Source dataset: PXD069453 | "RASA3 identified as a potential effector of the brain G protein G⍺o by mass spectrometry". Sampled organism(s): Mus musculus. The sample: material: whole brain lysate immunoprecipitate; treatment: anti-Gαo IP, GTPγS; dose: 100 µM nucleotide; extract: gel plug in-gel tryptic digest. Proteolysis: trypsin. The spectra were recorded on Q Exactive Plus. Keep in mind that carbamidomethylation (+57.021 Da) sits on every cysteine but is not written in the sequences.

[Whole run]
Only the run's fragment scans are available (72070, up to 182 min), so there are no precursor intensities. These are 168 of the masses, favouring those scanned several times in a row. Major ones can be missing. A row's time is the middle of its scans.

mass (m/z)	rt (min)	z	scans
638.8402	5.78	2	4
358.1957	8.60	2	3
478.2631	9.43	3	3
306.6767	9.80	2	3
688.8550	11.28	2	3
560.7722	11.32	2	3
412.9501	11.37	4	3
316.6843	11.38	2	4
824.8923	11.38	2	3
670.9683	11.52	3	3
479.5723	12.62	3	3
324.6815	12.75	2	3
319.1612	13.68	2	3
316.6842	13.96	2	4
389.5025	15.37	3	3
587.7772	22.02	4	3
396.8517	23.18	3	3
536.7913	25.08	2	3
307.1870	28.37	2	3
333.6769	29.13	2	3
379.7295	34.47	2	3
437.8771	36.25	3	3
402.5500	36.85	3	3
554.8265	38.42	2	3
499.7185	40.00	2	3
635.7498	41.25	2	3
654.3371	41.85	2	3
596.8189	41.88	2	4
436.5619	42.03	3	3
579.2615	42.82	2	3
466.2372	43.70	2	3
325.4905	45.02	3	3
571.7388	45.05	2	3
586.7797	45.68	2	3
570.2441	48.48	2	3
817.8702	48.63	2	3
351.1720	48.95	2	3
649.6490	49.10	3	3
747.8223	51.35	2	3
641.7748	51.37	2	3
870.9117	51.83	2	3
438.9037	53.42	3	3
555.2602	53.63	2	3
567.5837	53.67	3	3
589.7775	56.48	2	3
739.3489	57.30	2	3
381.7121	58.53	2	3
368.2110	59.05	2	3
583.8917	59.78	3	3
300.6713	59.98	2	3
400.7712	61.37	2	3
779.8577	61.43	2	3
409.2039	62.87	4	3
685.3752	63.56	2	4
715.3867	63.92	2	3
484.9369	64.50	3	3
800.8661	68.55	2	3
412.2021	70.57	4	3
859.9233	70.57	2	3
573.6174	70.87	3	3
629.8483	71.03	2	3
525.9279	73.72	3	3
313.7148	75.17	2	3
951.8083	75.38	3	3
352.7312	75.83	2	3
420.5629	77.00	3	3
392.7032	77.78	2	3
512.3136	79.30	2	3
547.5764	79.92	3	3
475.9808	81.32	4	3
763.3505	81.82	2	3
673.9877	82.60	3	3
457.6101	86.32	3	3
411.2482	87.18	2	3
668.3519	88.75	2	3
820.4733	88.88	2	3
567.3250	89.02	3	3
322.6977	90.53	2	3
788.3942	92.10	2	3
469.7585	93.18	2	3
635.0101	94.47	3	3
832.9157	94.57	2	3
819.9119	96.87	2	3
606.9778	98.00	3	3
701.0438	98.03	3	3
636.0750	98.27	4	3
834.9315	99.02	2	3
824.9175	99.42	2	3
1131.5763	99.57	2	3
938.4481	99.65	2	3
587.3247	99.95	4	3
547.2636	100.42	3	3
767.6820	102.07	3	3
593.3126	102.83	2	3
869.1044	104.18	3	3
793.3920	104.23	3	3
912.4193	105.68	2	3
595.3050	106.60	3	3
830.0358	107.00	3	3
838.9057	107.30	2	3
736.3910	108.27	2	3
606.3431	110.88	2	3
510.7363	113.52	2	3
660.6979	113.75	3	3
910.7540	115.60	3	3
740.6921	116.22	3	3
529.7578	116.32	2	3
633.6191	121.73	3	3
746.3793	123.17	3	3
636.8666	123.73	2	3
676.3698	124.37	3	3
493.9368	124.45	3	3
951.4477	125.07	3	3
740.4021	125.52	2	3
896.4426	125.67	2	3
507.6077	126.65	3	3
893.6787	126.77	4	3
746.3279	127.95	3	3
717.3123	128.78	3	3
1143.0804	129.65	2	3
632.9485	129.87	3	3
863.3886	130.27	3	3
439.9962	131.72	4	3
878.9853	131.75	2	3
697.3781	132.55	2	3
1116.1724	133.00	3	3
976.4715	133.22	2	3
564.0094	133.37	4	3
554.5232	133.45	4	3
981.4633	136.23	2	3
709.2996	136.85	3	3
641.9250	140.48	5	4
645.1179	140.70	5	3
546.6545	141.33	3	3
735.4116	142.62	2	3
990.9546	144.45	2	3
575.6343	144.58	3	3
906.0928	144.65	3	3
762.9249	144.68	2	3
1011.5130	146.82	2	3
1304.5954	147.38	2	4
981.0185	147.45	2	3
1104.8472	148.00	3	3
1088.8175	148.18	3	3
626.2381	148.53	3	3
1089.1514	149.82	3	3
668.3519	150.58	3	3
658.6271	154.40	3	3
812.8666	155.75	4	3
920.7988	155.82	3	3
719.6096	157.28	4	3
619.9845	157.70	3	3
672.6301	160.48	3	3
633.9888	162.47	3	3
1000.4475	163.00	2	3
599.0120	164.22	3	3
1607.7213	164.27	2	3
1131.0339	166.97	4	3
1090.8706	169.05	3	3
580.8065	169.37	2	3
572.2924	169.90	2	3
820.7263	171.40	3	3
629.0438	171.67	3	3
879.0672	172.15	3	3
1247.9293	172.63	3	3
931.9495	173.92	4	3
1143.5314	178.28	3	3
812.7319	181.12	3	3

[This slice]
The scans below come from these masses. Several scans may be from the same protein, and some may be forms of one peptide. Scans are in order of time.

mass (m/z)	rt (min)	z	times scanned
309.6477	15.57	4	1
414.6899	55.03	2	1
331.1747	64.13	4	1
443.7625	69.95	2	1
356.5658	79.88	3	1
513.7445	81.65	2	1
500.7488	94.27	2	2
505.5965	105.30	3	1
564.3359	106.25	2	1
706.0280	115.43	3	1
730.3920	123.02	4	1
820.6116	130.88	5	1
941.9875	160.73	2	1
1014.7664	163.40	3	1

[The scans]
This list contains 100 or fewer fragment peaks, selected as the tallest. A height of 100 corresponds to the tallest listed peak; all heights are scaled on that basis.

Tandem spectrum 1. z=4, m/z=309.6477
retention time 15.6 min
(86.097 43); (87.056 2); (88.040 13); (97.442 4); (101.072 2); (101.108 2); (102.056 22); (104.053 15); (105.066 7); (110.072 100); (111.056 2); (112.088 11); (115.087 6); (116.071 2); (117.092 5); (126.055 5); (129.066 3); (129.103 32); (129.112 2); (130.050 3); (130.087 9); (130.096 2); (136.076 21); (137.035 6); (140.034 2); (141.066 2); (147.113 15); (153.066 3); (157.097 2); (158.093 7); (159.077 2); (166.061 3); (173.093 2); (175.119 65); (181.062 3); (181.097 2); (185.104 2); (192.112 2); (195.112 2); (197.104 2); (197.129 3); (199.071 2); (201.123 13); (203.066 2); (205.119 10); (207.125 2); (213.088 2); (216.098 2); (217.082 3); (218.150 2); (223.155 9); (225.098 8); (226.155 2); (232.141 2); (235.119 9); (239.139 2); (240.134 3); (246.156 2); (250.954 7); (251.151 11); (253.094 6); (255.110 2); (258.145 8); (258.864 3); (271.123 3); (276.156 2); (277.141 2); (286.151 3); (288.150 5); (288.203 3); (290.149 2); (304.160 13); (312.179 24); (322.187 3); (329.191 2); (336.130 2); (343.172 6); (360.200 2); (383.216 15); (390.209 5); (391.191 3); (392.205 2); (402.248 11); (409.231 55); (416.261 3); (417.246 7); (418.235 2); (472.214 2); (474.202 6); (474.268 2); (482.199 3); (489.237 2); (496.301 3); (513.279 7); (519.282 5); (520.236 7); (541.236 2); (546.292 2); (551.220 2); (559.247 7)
Interpretation: MRADESHPHR
ID confidence: 95%
Close rivals: none
Annotated peaks: 175.119 [y1 +R], 312.179 [y2 +H], 409.231 [y3 +P], 205.119 [y3(2+)], 546.292 [y4 +H], 288.150 [b2 +MR], 158.093 [y1-NH3], 392.205 [y3-NH3], 271.123 [b2-NH3], 343.172 [internal RAD], 472.214 [internal RADE], 88.040 [imm. D], 102.056 [imm. E], 104.053 [imm. M], 110.072 [imm. H], 112.088 [imm. R-NH3], 129.112 [imm. R]

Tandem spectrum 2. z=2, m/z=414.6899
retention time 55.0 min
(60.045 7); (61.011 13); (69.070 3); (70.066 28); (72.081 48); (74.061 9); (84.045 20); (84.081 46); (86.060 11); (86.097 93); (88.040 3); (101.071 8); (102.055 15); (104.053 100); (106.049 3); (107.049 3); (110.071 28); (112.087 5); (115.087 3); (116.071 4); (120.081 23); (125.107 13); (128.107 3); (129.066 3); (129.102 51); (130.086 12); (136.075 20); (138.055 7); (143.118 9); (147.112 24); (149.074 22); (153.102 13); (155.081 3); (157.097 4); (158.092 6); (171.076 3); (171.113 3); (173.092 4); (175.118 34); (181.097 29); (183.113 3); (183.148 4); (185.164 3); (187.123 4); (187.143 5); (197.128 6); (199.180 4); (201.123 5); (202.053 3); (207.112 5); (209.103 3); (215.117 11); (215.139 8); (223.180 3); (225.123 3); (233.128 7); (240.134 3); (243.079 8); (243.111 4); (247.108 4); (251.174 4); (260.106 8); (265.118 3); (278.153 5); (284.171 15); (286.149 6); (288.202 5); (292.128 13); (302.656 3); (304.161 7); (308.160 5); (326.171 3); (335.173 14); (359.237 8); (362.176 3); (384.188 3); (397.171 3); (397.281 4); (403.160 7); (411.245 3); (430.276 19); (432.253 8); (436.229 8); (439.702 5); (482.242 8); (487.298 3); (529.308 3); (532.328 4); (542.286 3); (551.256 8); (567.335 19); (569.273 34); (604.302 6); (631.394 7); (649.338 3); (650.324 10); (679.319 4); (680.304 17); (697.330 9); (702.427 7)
Interpretation: MQSFGMK
ID confidence: 99%
Close rivals: none
Annotated peaks: 147.112 [y1 +K], 278.153 [y2 +M], 335.173 [y3 +G], 482.242 [y4 +F], 569.273 [y5 +S], 697.330 [y6 +Q], 260.106 [b2 +MQ], 129.102 [y1-H2O], 130.086 [y1-NH3], 679.319 [y6-H2O], 680.304 [y6-NH3], 243.079 [b2-NH3], 292.128 [internal SFG], 60.045 [imm. S], 84.045 [imm. Q-NH3], 84.081 [imm. K-NH3], 101.071 [imm. Q], 104.053 [imm. M], 120.081 [imm. F]

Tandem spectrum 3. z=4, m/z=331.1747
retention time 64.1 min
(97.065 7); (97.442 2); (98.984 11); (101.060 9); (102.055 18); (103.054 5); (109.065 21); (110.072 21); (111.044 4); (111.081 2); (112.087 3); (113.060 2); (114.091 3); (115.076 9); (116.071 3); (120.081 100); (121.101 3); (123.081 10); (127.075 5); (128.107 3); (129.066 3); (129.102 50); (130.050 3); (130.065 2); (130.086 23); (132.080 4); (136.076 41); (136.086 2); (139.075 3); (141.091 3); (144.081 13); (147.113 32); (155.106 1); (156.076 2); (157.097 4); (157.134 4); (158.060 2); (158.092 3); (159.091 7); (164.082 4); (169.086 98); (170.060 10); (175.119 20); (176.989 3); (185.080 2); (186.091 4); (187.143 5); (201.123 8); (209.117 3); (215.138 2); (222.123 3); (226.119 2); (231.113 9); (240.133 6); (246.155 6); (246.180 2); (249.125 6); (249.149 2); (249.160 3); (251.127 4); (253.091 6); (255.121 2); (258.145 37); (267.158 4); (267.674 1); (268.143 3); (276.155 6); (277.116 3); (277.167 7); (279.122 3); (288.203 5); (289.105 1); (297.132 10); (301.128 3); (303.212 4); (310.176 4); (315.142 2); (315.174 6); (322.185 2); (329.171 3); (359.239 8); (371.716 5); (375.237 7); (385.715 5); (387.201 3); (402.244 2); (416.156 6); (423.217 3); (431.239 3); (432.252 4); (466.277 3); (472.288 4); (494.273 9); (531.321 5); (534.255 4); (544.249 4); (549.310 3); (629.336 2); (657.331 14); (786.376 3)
Interpretation: LKDHYLEFEK
ID confidence: 99%
Close rivals: none
Annotated peaks: 147.113 [y1 +K], 276.155 [y2 +E], 423.217 [y3 +F], 494.273 [b4], 657.331 [b5 +Y], 329.171 [b5(2+)], 385.715 [b6(2+) +L], 129.102 [y1-H2O], 130.086 [y1-NH3], 258.145 [y2-H2O], 534.255 [y4-H2O], 466.277 [a4], 629.336 [a5], 416.156 [internal DHY], 544.249 [internal KDHY], 102.055 [imm. E], 110.072 [imm. H], 120.081 [imm. F], 136.076 [imm. Y]

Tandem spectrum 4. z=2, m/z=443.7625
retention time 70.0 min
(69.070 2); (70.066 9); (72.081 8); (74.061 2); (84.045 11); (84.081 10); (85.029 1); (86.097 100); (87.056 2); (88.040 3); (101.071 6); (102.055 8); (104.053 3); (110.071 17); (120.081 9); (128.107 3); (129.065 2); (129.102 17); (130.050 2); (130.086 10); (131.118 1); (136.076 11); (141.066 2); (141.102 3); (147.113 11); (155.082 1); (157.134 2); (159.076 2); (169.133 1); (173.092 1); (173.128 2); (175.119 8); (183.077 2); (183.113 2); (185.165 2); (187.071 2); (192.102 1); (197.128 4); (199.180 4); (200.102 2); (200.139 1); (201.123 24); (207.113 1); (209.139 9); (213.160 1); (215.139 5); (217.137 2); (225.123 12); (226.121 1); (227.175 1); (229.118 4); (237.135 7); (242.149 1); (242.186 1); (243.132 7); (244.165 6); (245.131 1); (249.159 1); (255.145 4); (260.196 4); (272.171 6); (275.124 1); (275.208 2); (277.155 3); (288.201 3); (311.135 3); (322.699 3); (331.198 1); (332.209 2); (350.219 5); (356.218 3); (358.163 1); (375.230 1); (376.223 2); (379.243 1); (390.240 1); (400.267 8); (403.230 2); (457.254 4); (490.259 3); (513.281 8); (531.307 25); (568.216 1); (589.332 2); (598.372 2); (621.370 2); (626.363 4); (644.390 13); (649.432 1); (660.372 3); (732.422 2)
Interpretation: [+42.0106]-SIIMKPR
ID confidence: 98%
Close rivals: none
Annotated peaks: 175.119 [y1 +R], 272.171 [y2 +P], 400.267 [y3 +K], 531.307 [y4 +M], 644.390 [y5 +I], 322.699 [y5(2+)], 379.243 [y6(2+) +I], 130.050 [b1 +[+42.0106]-S], 243.132 [b2 +I], 356.218 [b3 +I], 255.145 [y2-NH3], 225.123 [b2-H2O], 102.055 [a1], 215.139 [a2], 199.180 [internal II-CO], 217.137 [internal IM-CO], 227.175 [internal II], 245.131 [internal IM], 70.066 [imm. P], 84.081 [imm. K-NH3], 86.097 [imm. L/I], 104.053 [imm. M]

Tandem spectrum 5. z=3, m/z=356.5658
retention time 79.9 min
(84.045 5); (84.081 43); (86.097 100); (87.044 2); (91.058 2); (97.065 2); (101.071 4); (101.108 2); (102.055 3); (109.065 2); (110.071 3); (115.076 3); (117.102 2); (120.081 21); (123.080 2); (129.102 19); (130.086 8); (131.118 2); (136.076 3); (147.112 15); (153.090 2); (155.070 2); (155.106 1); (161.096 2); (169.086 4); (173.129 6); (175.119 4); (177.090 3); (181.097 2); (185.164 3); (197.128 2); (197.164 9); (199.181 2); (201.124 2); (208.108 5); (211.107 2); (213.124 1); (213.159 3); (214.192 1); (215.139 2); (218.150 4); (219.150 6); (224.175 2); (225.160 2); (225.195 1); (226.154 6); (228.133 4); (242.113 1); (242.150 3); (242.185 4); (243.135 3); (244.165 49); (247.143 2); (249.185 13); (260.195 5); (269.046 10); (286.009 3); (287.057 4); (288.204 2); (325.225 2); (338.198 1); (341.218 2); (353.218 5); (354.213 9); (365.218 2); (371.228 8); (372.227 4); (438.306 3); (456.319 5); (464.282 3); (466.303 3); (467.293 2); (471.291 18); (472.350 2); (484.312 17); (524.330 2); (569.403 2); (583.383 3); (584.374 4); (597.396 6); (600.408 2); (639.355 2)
Interpretation: KLELLVQPK
ID confidence: 99%
Close rivals: none
Annotated peaks: 147.112 [y1 +K], 244.165 [y2 +P], 372.227 [y3 +Q], 471.291 [y4 +V], 584.374 [y5 +L], 242.185 [b2 +KL], 371.228 [b3 +E], 484.312 [b4 +L], 597.396 [b5 +L], 129.102 [y1-H2O], 130.086 [y1-NH3], 226.154 [y2-H2O], 354.213 [y3-H2O], 224.175 [b2-H2O], 225.160 [b2-NH3], 353.218 [b3-H2O], 466.303 [b4-H2O], 101.108 [a1], 214.192 [a2], 456.319 [a4], 569.403 [a5], 185.164 [internal LV-CO], 213.159 [internal LV], 215.139 [internal LE-CO], 228.133 [internal VQ], 243.135 [internal LE], 341.218 [internal LVQ], 84.045 [imm. E-H2O], 84.081 [imm. K-NH3], 86.097 [imm. L/I], 101.071 [imm. Q], 102.055 [imm. E]

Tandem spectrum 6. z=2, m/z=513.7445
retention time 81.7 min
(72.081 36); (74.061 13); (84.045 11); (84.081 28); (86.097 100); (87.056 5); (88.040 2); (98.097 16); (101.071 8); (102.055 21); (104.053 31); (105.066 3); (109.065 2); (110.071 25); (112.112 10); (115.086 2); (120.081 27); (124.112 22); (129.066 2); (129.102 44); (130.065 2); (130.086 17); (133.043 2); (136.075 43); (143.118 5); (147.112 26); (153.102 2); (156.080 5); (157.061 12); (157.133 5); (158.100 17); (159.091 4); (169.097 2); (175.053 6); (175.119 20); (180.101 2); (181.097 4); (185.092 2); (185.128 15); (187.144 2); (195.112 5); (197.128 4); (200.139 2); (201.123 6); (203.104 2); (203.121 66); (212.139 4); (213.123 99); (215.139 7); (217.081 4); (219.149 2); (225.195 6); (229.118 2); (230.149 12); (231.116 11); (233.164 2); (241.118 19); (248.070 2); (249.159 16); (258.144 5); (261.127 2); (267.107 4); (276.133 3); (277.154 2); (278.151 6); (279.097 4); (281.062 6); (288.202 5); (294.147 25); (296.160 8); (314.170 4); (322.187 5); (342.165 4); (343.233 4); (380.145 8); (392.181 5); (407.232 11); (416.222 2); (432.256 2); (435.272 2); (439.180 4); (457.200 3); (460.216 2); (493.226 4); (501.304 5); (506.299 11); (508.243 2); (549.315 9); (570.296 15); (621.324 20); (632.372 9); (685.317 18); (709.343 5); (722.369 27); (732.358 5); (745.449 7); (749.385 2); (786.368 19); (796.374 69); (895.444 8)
Interpretation: MVSCNIFR
ID confidence: 99%
Close rivals: none
Annotated peaks: 175.119 [y1 +R], 322.187 [y2 +F], 435.272 [y3 +I], 549.315 [y4 +N], 709.343 [y5 +C], 796.374 [y6 +S], 895.444 [y7 +V], 231.116 [b2 +MV], 203.121 [a2], 72.081 [imm. V], 86.097 [imm. L/I], 87.056 [imm. N], 104.053 [imm. M], 120.081 [imm. F], 133.043 [imm. C(cam)]

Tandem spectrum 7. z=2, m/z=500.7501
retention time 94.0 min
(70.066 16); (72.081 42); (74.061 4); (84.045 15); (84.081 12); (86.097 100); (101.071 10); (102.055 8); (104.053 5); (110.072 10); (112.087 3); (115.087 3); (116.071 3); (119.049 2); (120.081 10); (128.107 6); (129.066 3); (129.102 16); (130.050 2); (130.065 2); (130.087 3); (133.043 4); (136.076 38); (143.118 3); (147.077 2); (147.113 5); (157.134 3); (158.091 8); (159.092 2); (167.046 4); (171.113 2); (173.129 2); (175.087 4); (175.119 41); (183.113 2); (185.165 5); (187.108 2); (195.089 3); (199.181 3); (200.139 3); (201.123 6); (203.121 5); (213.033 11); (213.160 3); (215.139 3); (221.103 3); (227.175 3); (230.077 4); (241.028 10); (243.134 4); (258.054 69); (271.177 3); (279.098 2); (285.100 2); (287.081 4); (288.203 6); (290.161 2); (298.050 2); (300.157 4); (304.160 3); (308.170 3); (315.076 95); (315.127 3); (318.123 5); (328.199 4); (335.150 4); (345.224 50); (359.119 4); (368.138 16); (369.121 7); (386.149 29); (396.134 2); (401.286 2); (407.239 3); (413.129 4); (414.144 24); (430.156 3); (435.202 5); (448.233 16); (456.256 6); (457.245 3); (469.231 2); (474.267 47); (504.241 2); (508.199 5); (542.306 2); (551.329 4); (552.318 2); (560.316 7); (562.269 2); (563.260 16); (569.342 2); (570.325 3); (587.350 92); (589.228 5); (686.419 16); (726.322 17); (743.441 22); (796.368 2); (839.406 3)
Interpretation: no peptide assigned

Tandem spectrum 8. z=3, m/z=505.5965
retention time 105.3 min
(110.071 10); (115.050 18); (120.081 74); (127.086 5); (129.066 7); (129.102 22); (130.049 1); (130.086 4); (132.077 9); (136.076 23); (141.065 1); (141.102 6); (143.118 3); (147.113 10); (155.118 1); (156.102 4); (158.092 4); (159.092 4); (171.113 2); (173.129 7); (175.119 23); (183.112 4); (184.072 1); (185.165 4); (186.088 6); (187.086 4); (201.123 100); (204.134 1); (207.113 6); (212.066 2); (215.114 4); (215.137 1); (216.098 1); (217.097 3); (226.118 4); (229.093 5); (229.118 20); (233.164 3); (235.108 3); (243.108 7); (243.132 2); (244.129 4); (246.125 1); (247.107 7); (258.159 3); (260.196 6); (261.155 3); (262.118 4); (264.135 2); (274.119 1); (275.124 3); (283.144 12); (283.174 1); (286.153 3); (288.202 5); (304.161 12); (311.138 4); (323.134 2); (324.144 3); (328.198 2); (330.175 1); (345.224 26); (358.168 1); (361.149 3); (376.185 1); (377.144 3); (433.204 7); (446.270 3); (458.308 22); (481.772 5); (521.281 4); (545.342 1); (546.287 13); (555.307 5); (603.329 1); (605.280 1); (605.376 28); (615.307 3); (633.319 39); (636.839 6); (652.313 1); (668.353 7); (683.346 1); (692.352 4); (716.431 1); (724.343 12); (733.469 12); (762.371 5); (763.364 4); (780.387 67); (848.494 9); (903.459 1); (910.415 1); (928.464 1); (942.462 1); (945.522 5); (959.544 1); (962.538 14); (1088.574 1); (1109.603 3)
Interpretation: GGQYFNDKFIGLR
ID confidence: 99%
Close rivals: none
Annotated peaks: 175.119 [y1 +R], 288.202 [y2 +L], 345.224 [y3 +G], 458.308 [y4 +I], 605.376 [y5 +F], 733.469 [y6 +K], 848.494 [y7 +D], 962.538 [y8 +N], 481.772 [y8(2+)], 1109.603 [y9 +F], 555.307 [y9(2+)], 636.839 [y10(2+) +Y], 115.050 [b2 +GG], 243.108 [b3 +Q], 158.092 [y1-NH3], 328.198 [y3-NH3], 692.352 [y11-NH3(2+)], 605.280 [b11-H2O(2+)], 215.114 [a3], 377.144 [internal FND], 120.081 [imm. F], 136.076 [imm. Y]

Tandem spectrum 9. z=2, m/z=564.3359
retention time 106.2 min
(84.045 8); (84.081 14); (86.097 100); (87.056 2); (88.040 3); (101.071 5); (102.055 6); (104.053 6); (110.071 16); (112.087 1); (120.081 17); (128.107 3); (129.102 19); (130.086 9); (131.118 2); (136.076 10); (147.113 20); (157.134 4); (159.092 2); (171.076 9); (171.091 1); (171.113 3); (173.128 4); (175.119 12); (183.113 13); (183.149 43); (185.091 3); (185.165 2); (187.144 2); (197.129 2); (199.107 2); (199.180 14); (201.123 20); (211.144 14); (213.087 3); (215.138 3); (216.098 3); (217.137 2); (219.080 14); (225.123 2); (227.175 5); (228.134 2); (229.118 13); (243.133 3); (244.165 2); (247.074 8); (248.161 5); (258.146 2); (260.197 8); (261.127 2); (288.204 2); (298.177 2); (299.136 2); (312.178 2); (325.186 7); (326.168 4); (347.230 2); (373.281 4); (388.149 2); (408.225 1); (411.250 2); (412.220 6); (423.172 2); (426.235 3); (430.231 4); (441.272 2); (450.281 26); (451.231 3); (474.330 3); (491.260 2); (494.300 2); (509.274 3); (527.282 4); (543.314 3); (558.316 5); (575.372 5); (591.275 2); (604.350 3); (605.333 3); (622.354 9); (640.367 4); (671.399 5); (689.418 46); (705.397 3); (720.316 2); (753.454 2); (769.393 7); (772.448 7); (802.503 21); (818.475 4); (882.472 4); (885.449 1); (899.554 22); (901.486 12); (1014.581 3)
Interpretation: LDPINTTLLK
ID confidence: 99%
Close rivals: none
Annotated peaks: 147.113 [y1 +K], 260.197 [y2 +L], 373.281 [y3 +L], 474.330 [y4 +T], 575.372 [y5 +T], 689.418 [y6 +N], 802.503 [y7 +I], 899.554 [y8 +P], 450.281 [y8(2+)], 1014.581 [y9 +D], 229.118 [b2 +LD], 326.168 [b3 +P], 129.102 [y1-H2O], 130.086 [y1-NH3], 441.272 [y8-H2O(2+)], 201.123 [a2], 298.177 [a3], 183.149 [internal PI-CO], 185.091 [internal DP-CO], 187.144 [internal TL-CO], 197.129 [internal TL-H2O], 199.180 [internal LL-CO], 211.144 [internal PI], 213.087 [internal DP], 215.138 [internal TL], 216.098 [internal NT], 227.175 [internal LL], 228.134 [internal IN], 325.186 [internal PIN], 426.235 [internal PINT], 430.231 [internal INTT], 527.282 [internal PINTT], 640.367 [internal PINTTL], 84.081 [imm. K-NH3], 86.097 [imm. L/I], 87.056 [imm. N], 88.040 [imm. D]

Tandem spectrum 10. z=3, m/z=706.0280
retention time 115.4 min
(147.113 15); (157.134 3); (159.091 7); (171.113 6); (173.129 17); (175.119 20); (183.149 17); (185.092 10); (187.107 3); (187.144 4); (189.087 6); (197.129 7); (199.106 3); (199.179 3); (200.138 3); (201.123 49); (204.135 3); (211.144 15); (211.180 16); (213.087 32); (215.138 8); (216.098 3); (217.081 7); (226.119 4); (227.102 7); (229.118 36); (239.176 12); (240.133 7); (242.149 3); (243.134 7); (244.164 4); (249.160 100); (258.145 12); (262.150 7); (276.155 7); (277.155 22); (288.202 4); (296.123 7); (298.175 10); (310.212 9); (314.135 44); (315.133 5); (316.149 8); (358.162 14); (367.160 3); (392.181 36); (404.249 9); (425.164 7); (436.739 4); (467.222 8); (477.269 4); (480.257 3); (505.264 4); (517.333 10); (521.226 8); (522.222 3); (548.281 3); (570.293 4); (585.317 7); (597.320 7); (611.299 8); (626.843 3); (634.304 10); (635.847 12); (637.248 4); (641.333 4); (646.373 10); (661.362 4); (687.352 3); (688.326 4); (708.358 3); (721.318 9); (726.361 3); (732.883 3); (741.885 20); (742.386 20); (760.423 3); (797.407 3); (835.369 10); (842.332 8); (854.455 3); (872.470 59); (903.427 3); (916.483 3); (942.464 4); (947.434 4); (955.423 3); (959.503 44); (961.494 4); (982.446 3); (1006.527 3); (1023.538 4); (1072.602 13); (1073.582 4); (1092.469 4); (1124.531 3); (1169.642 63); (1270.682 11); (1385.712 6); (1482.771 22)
Interpretation: YIDLEPDTPLSPEELKEK
ID confidence: 99%
Close rivals: none
Annotated peaks: 147.113 [y1 +K], 276.155 [y2 +E], 404.249 [y3 +K], 517.333 [y4 +L], 646.373 [y5 +E], 872.470 [y7 +PE], 436.739 [y7(2+)], 959.503 [y8 +S], 480.257 [y8(2+)], 1169.642 [y10 +PL], 585.317 [y10(2+)], 1270.682 [y11 +T], 635.847 [y11(2+)], 1385.712 [y12 +D], 1482.771 [y13 +P], 741.885 [y13(2+)], 277.155 [b2 +YI], 392.181 [b3 +D], 505.264 [b4 +L], 634.304 [b5 +E], 947.434 [b8 +PDT], 258.145 [y2-H2O], 854.455 [y7-H2O], 626.843 [y11-H2O(2+)], 732.883 [y13-H2O(2+)], 797.407 [y14-H2O(2+)], 249.160 [a2], 477.269 [a4], 171.113 [internal TP-CO], 173.129 [internal LS-CO], 183.149 [internal PL-CO], 185.092 [internal SP], 189.087 [internal DT-CO], 199.106 [internal TP], 201.123 [internal LS], 211.144 [internal PL], 213.087 [internal PD], 215.138 [internal LE-CO], 217.081 [internal DT], 227.102 [internal EP], 229.118 [internal ID], 243.134 [internal LE], 296.123 [internal PDT-H2O], 298.175 [internal PLS], 314.135 [internal PDT], 358.162 [internal DLE], 597.320 [internal PEELK], 611.299 [internal PDTPLS], 726.361 [internal PEELKE], 742.386 [y13(2+)+i]

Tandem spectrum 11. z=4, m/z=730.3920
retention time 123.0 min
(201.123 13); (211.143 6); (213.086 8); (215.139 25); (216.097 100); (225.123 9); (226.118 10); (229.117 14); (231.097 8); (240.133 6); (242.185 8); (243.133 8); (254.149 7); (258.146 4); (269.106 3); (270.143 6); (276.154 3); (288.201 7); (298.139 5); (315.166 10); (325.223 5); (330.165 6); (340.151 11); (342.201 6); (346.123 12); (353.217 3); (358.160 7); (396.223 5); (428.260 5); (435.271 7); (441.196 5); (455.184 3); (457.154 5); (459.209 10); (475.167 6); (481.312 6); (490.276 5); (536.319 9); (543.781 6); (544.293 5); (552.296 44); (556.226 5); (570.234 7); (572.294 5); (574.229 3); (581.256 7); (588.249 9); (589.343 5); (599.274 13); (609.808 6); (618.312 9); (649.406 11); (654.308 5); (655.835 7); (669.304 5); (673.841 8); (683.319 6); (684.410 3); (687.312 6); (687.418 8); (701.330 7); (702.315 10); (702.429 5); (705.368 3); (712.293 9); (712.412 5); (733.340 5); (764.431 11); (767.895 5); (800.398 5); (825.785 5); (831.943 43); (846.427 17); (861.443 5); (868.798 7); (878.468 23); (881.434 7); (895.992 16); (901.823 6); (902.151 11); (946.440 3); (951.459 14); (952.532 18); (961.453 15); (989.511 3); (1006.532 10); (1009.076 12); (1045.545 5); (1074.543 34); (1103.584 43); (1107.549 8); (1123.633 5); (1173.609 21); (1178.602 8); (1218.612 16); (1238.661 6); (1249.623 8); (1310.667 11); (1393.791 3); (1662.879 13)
Interpretation: SQVETEDLILKPGVVHVIDIDRGEEK
ID confidence: 99%
Close rivals: none
Annotated peaks: 276.154 [y2 +EK], 618.312 [y5 +RGE], 733.340 [y6 +D], 846.427 [y7 +I], 961.453 [y8 +D], 1074.543 [y9 +I], 1173.609 [y10 +V], 1310.667 [y11 +H], 655.835 [y11(2+)], 705.368 [y12(2+) +V], 1662.879 [y15 +PGV], 831.943 [y15(2+)], 895.992 [y16(2+) +K], 952.532 [y17(2+) +L], 1009.076 [y18(2+) +I], 825.785 [y22(3+)], 868.798 [y23(3+) +E], 901.823 [y24(3+) +V], 216.097 [b2 +SQ], 315.166 [b3 +V], 258.146 [y2-H2O], 298.139 [b3-NH3], 1238.661 [b11-H2O], 254.149 [internal PGV], 330.165 [internal VET], 340.151 [internal EDL-H2O], 342.201 [internal DLI], 346.123 [internal TED], 353.217 [internal PGVV], 358.160 [internal EDL], 435.271 [internal VVHV], 459.209 [internal VETE], 475.167 [internal ETED], 490.276 [internal PGVVH], 589.343 [internal PGVVHV], 902.151 [y24(3+)+i]

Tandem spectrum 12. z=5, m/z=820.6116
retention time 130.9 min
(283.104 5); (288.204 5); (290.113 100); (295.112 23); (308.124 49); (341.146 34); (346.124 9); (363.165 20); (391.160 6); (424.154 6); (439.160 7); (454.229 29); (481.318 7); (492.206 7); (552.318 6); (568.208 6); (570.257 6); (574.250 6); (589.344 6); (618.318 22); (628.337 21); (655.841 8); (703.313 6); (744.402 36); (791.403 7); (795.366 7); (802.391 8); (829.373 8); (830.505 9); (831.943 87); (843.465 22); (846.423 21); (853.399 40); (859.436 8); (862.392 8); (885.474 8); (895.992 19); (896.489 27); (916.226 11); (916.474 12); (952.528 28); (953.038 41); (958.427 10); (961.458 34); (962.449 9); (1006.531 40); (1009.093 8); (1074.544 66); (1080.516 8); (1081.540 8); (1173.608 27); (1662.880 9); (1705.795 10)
Compared with scan 11, this peptide measures about 1180.48 Da heavier. Shared peaks include scan 11's y8, y9, y10, y11(2+), y15, y15(2+), y16(2+) and y17(2+).
Interpretation: GSYMEVEDNRSQVETEDLILKPGVVHVIDIDRGEEK
ID confidence: 90%
Close rivals: none
Annotated peaks: 618.318 [y5], 846.423 [y7 +ID], 961.458 [y8 +D], 1074.544 [y9 +I], 1173.608 [y10 +V], 655.841 [y11(2+) +H], 1662.880 [y15], 831.943 [y15(2+)], 895.992 [y16(2+) +K], 952.528 [y17(2+) +L], 308.124 [b3 +GSY], 439.160 [b4 +M], 568.208 [b5 +E], 290.113 [b3-H2O], 295.112 [internal YM], 346.124 [internal TED], 424.154 [internal YME], 589.344 [internal PGVVHV], 896.489 [y16(2+)+i], 953.038 [y17(2+)+i]

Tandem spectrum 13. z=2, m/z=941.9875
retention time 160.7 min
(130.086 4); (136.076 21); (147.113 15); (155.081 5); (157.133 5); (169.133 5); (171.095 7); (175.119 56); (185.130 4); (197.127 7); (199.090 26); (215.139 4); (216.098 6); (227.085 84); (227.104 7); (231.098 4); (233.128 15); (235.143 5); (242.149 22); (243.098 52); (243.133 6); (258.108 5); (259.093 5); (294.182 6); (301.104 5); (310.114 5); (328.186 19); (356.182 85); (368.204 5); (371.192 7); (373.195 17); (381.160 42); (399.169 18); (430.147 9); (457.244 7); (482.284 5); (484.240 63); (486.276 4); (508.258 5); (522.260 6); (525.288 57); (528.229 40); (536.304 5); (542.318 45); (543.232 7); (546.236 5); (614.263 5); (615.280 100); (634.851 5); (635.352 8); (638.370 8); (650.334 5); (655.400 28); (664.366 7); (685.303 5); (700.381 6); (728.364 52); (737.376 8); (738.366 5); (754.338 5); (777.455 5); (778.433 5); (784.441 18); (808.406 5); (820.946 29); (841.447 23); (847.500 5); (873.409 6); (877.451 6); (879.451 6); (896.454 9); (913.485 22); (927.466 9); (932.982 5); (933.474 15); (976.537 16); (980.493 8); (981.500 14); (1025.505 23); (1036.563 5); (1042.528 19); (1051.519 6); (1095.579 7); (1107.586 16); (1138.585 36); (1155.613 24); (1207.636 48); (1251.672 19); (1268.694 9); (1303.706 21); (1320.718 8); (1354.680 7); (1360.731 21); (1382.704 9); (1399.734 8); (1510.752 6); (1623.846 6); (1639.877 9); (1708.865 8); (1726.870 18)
Interpretation: [+42.0106]-AELQMLLEEEIPGGRR
ID confidence: 99%
Close rivals: none
Annotated peaks: 175.119 [y1 +R], 542.318 [y5], 655.400 [y6 +I], 784.441 [y7 +E], 913.485 [y8 +E], 457.244 [y8(2+)], 1042.528 [y9 +E], 1155.613 [y10 +L], 1268.694 [y11 +L], 634.851 [y11(2+)], 1399.734 [y12 +M], 820.946 [y14(2+) +LQ], 243.098 [b2 +[+42.0106]-AE], 356.182 [b3 +L], 484.240 [b4 +Q], 615.280 [b5 +M], 728.364 [b6 +L], 841.447 [b7 +L], 1708.865 [b15], 525.288 [y5-NH3], 638.370 [y6-NH3], 896.454 [y8-NH3], 1025.505 [y9-NH3], 1138.585 [y10-NH3], 1251.672 [y11-NH3], 1382.704 [y12-NH3], 1623.846 [y14-NH3], 328.186 [a3], 932.982 [parent-H2O(2+)], 933.474 [parent-NH3(2+)], 155.081 [internal PG], 215.139 [internal EL-CO], 231.098 [internal EE-CO], 242.149 [internal LQ], 243.133 [internal EL], 259.093 [internal EE], 368.204 [internal PGGR], 371.192 [internal ELQ], 486.276 [internal LQML]

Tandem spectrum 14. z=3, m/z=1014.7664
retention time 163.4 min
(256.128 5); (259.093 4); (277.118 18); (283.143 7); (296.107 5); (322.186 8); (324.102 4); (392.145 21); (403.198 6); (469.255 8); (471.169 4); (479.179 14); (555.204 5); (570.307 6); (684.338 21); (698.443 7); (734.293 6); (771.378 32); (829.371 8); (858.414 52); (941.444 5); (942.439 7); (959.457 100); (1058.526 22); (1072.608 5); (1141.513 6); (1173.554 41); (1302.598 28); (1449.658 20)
Interpretation: SVSFEDSLFEECYFEDVTSSNTFFR
ID confidence: 99%
Close rivals: none
Annotated peaks: 322.186 [y2 +FR], 469.255 [y3 +F], 570.307 [y4 +T], 684.338 [y5 +N], 771.378 [y6 +S], 858.414 [y7 +S], 959.457 [y8 +T], 1058.526 [y9 +V], 1173.554 [y10 +D], 1302.598 [y11 +E], 1449.658 [y12 +F], 1141.513 [b10], 941.444 [y8-H2O], 942.439 [y8-NH3], 256.128 [b3-H2O], 403.198 [b4-H2O], 734.293 [b7-H2O], 259.093 [internal EE], 277.118 [internal FE], 296.107 [internal CY-CO], 324.102 [internal CY], 392.145 [internal FED], 471.169 [internal CYF], 479.179 [internal SFED], 555.204 [internal YFED]

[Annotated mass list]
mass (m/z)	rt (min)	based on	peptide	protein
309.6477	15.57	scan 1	MRADESHPHR	Sbf1
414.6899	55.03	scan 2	MQSFGMK	Phgdh
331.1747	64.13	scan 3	LKDHYLEFEK	Psd3
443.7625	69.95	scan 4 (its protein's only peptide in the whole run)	[+42.0106]-SIIMKPR	Pde4d (or a close relative) (rests on one peptide)
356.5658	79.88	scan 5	KLELLVQPK	Frmd4a
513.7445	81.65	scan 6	MVSCNIFR	Ppp2r5e
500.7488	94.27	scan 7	unlabelled	-
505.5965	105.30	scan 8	GGQYFNDKFIGLR	Sv2a
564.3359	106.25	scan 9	LDPINTTLLK	Ndrg3
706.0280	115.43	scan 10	YIDLEPDTPLSPEELKEK	Plekha6
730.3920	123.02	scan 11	SQVETEDLILKPGVVHVIDIDRGEEK	Aqp4
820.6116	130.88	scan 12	GSYMEVEDNRSQVETEDLILKPGVVHVIDIDRGEEK	Aqp4
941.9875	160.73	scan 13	[+42.0106]-AELQMLLEEEIPGGRR	Abi2
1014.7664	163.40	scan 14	SVSFEDSLFEECYFEDVTSSNTFFR	Sv2a

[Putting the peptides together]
- Scans 8 and 14: 2 peptides of Synaptic vesicle glycoprotein 2A (Sv2a, Q9JIS5). These scans cover residues 508-520 and 523-547 of its 742 residues.
- Scans 11 and 12: 2 peptides of Aquaporin-4 (Aqp4, P55088). These scans cover residues 275-310 of its 323 residues.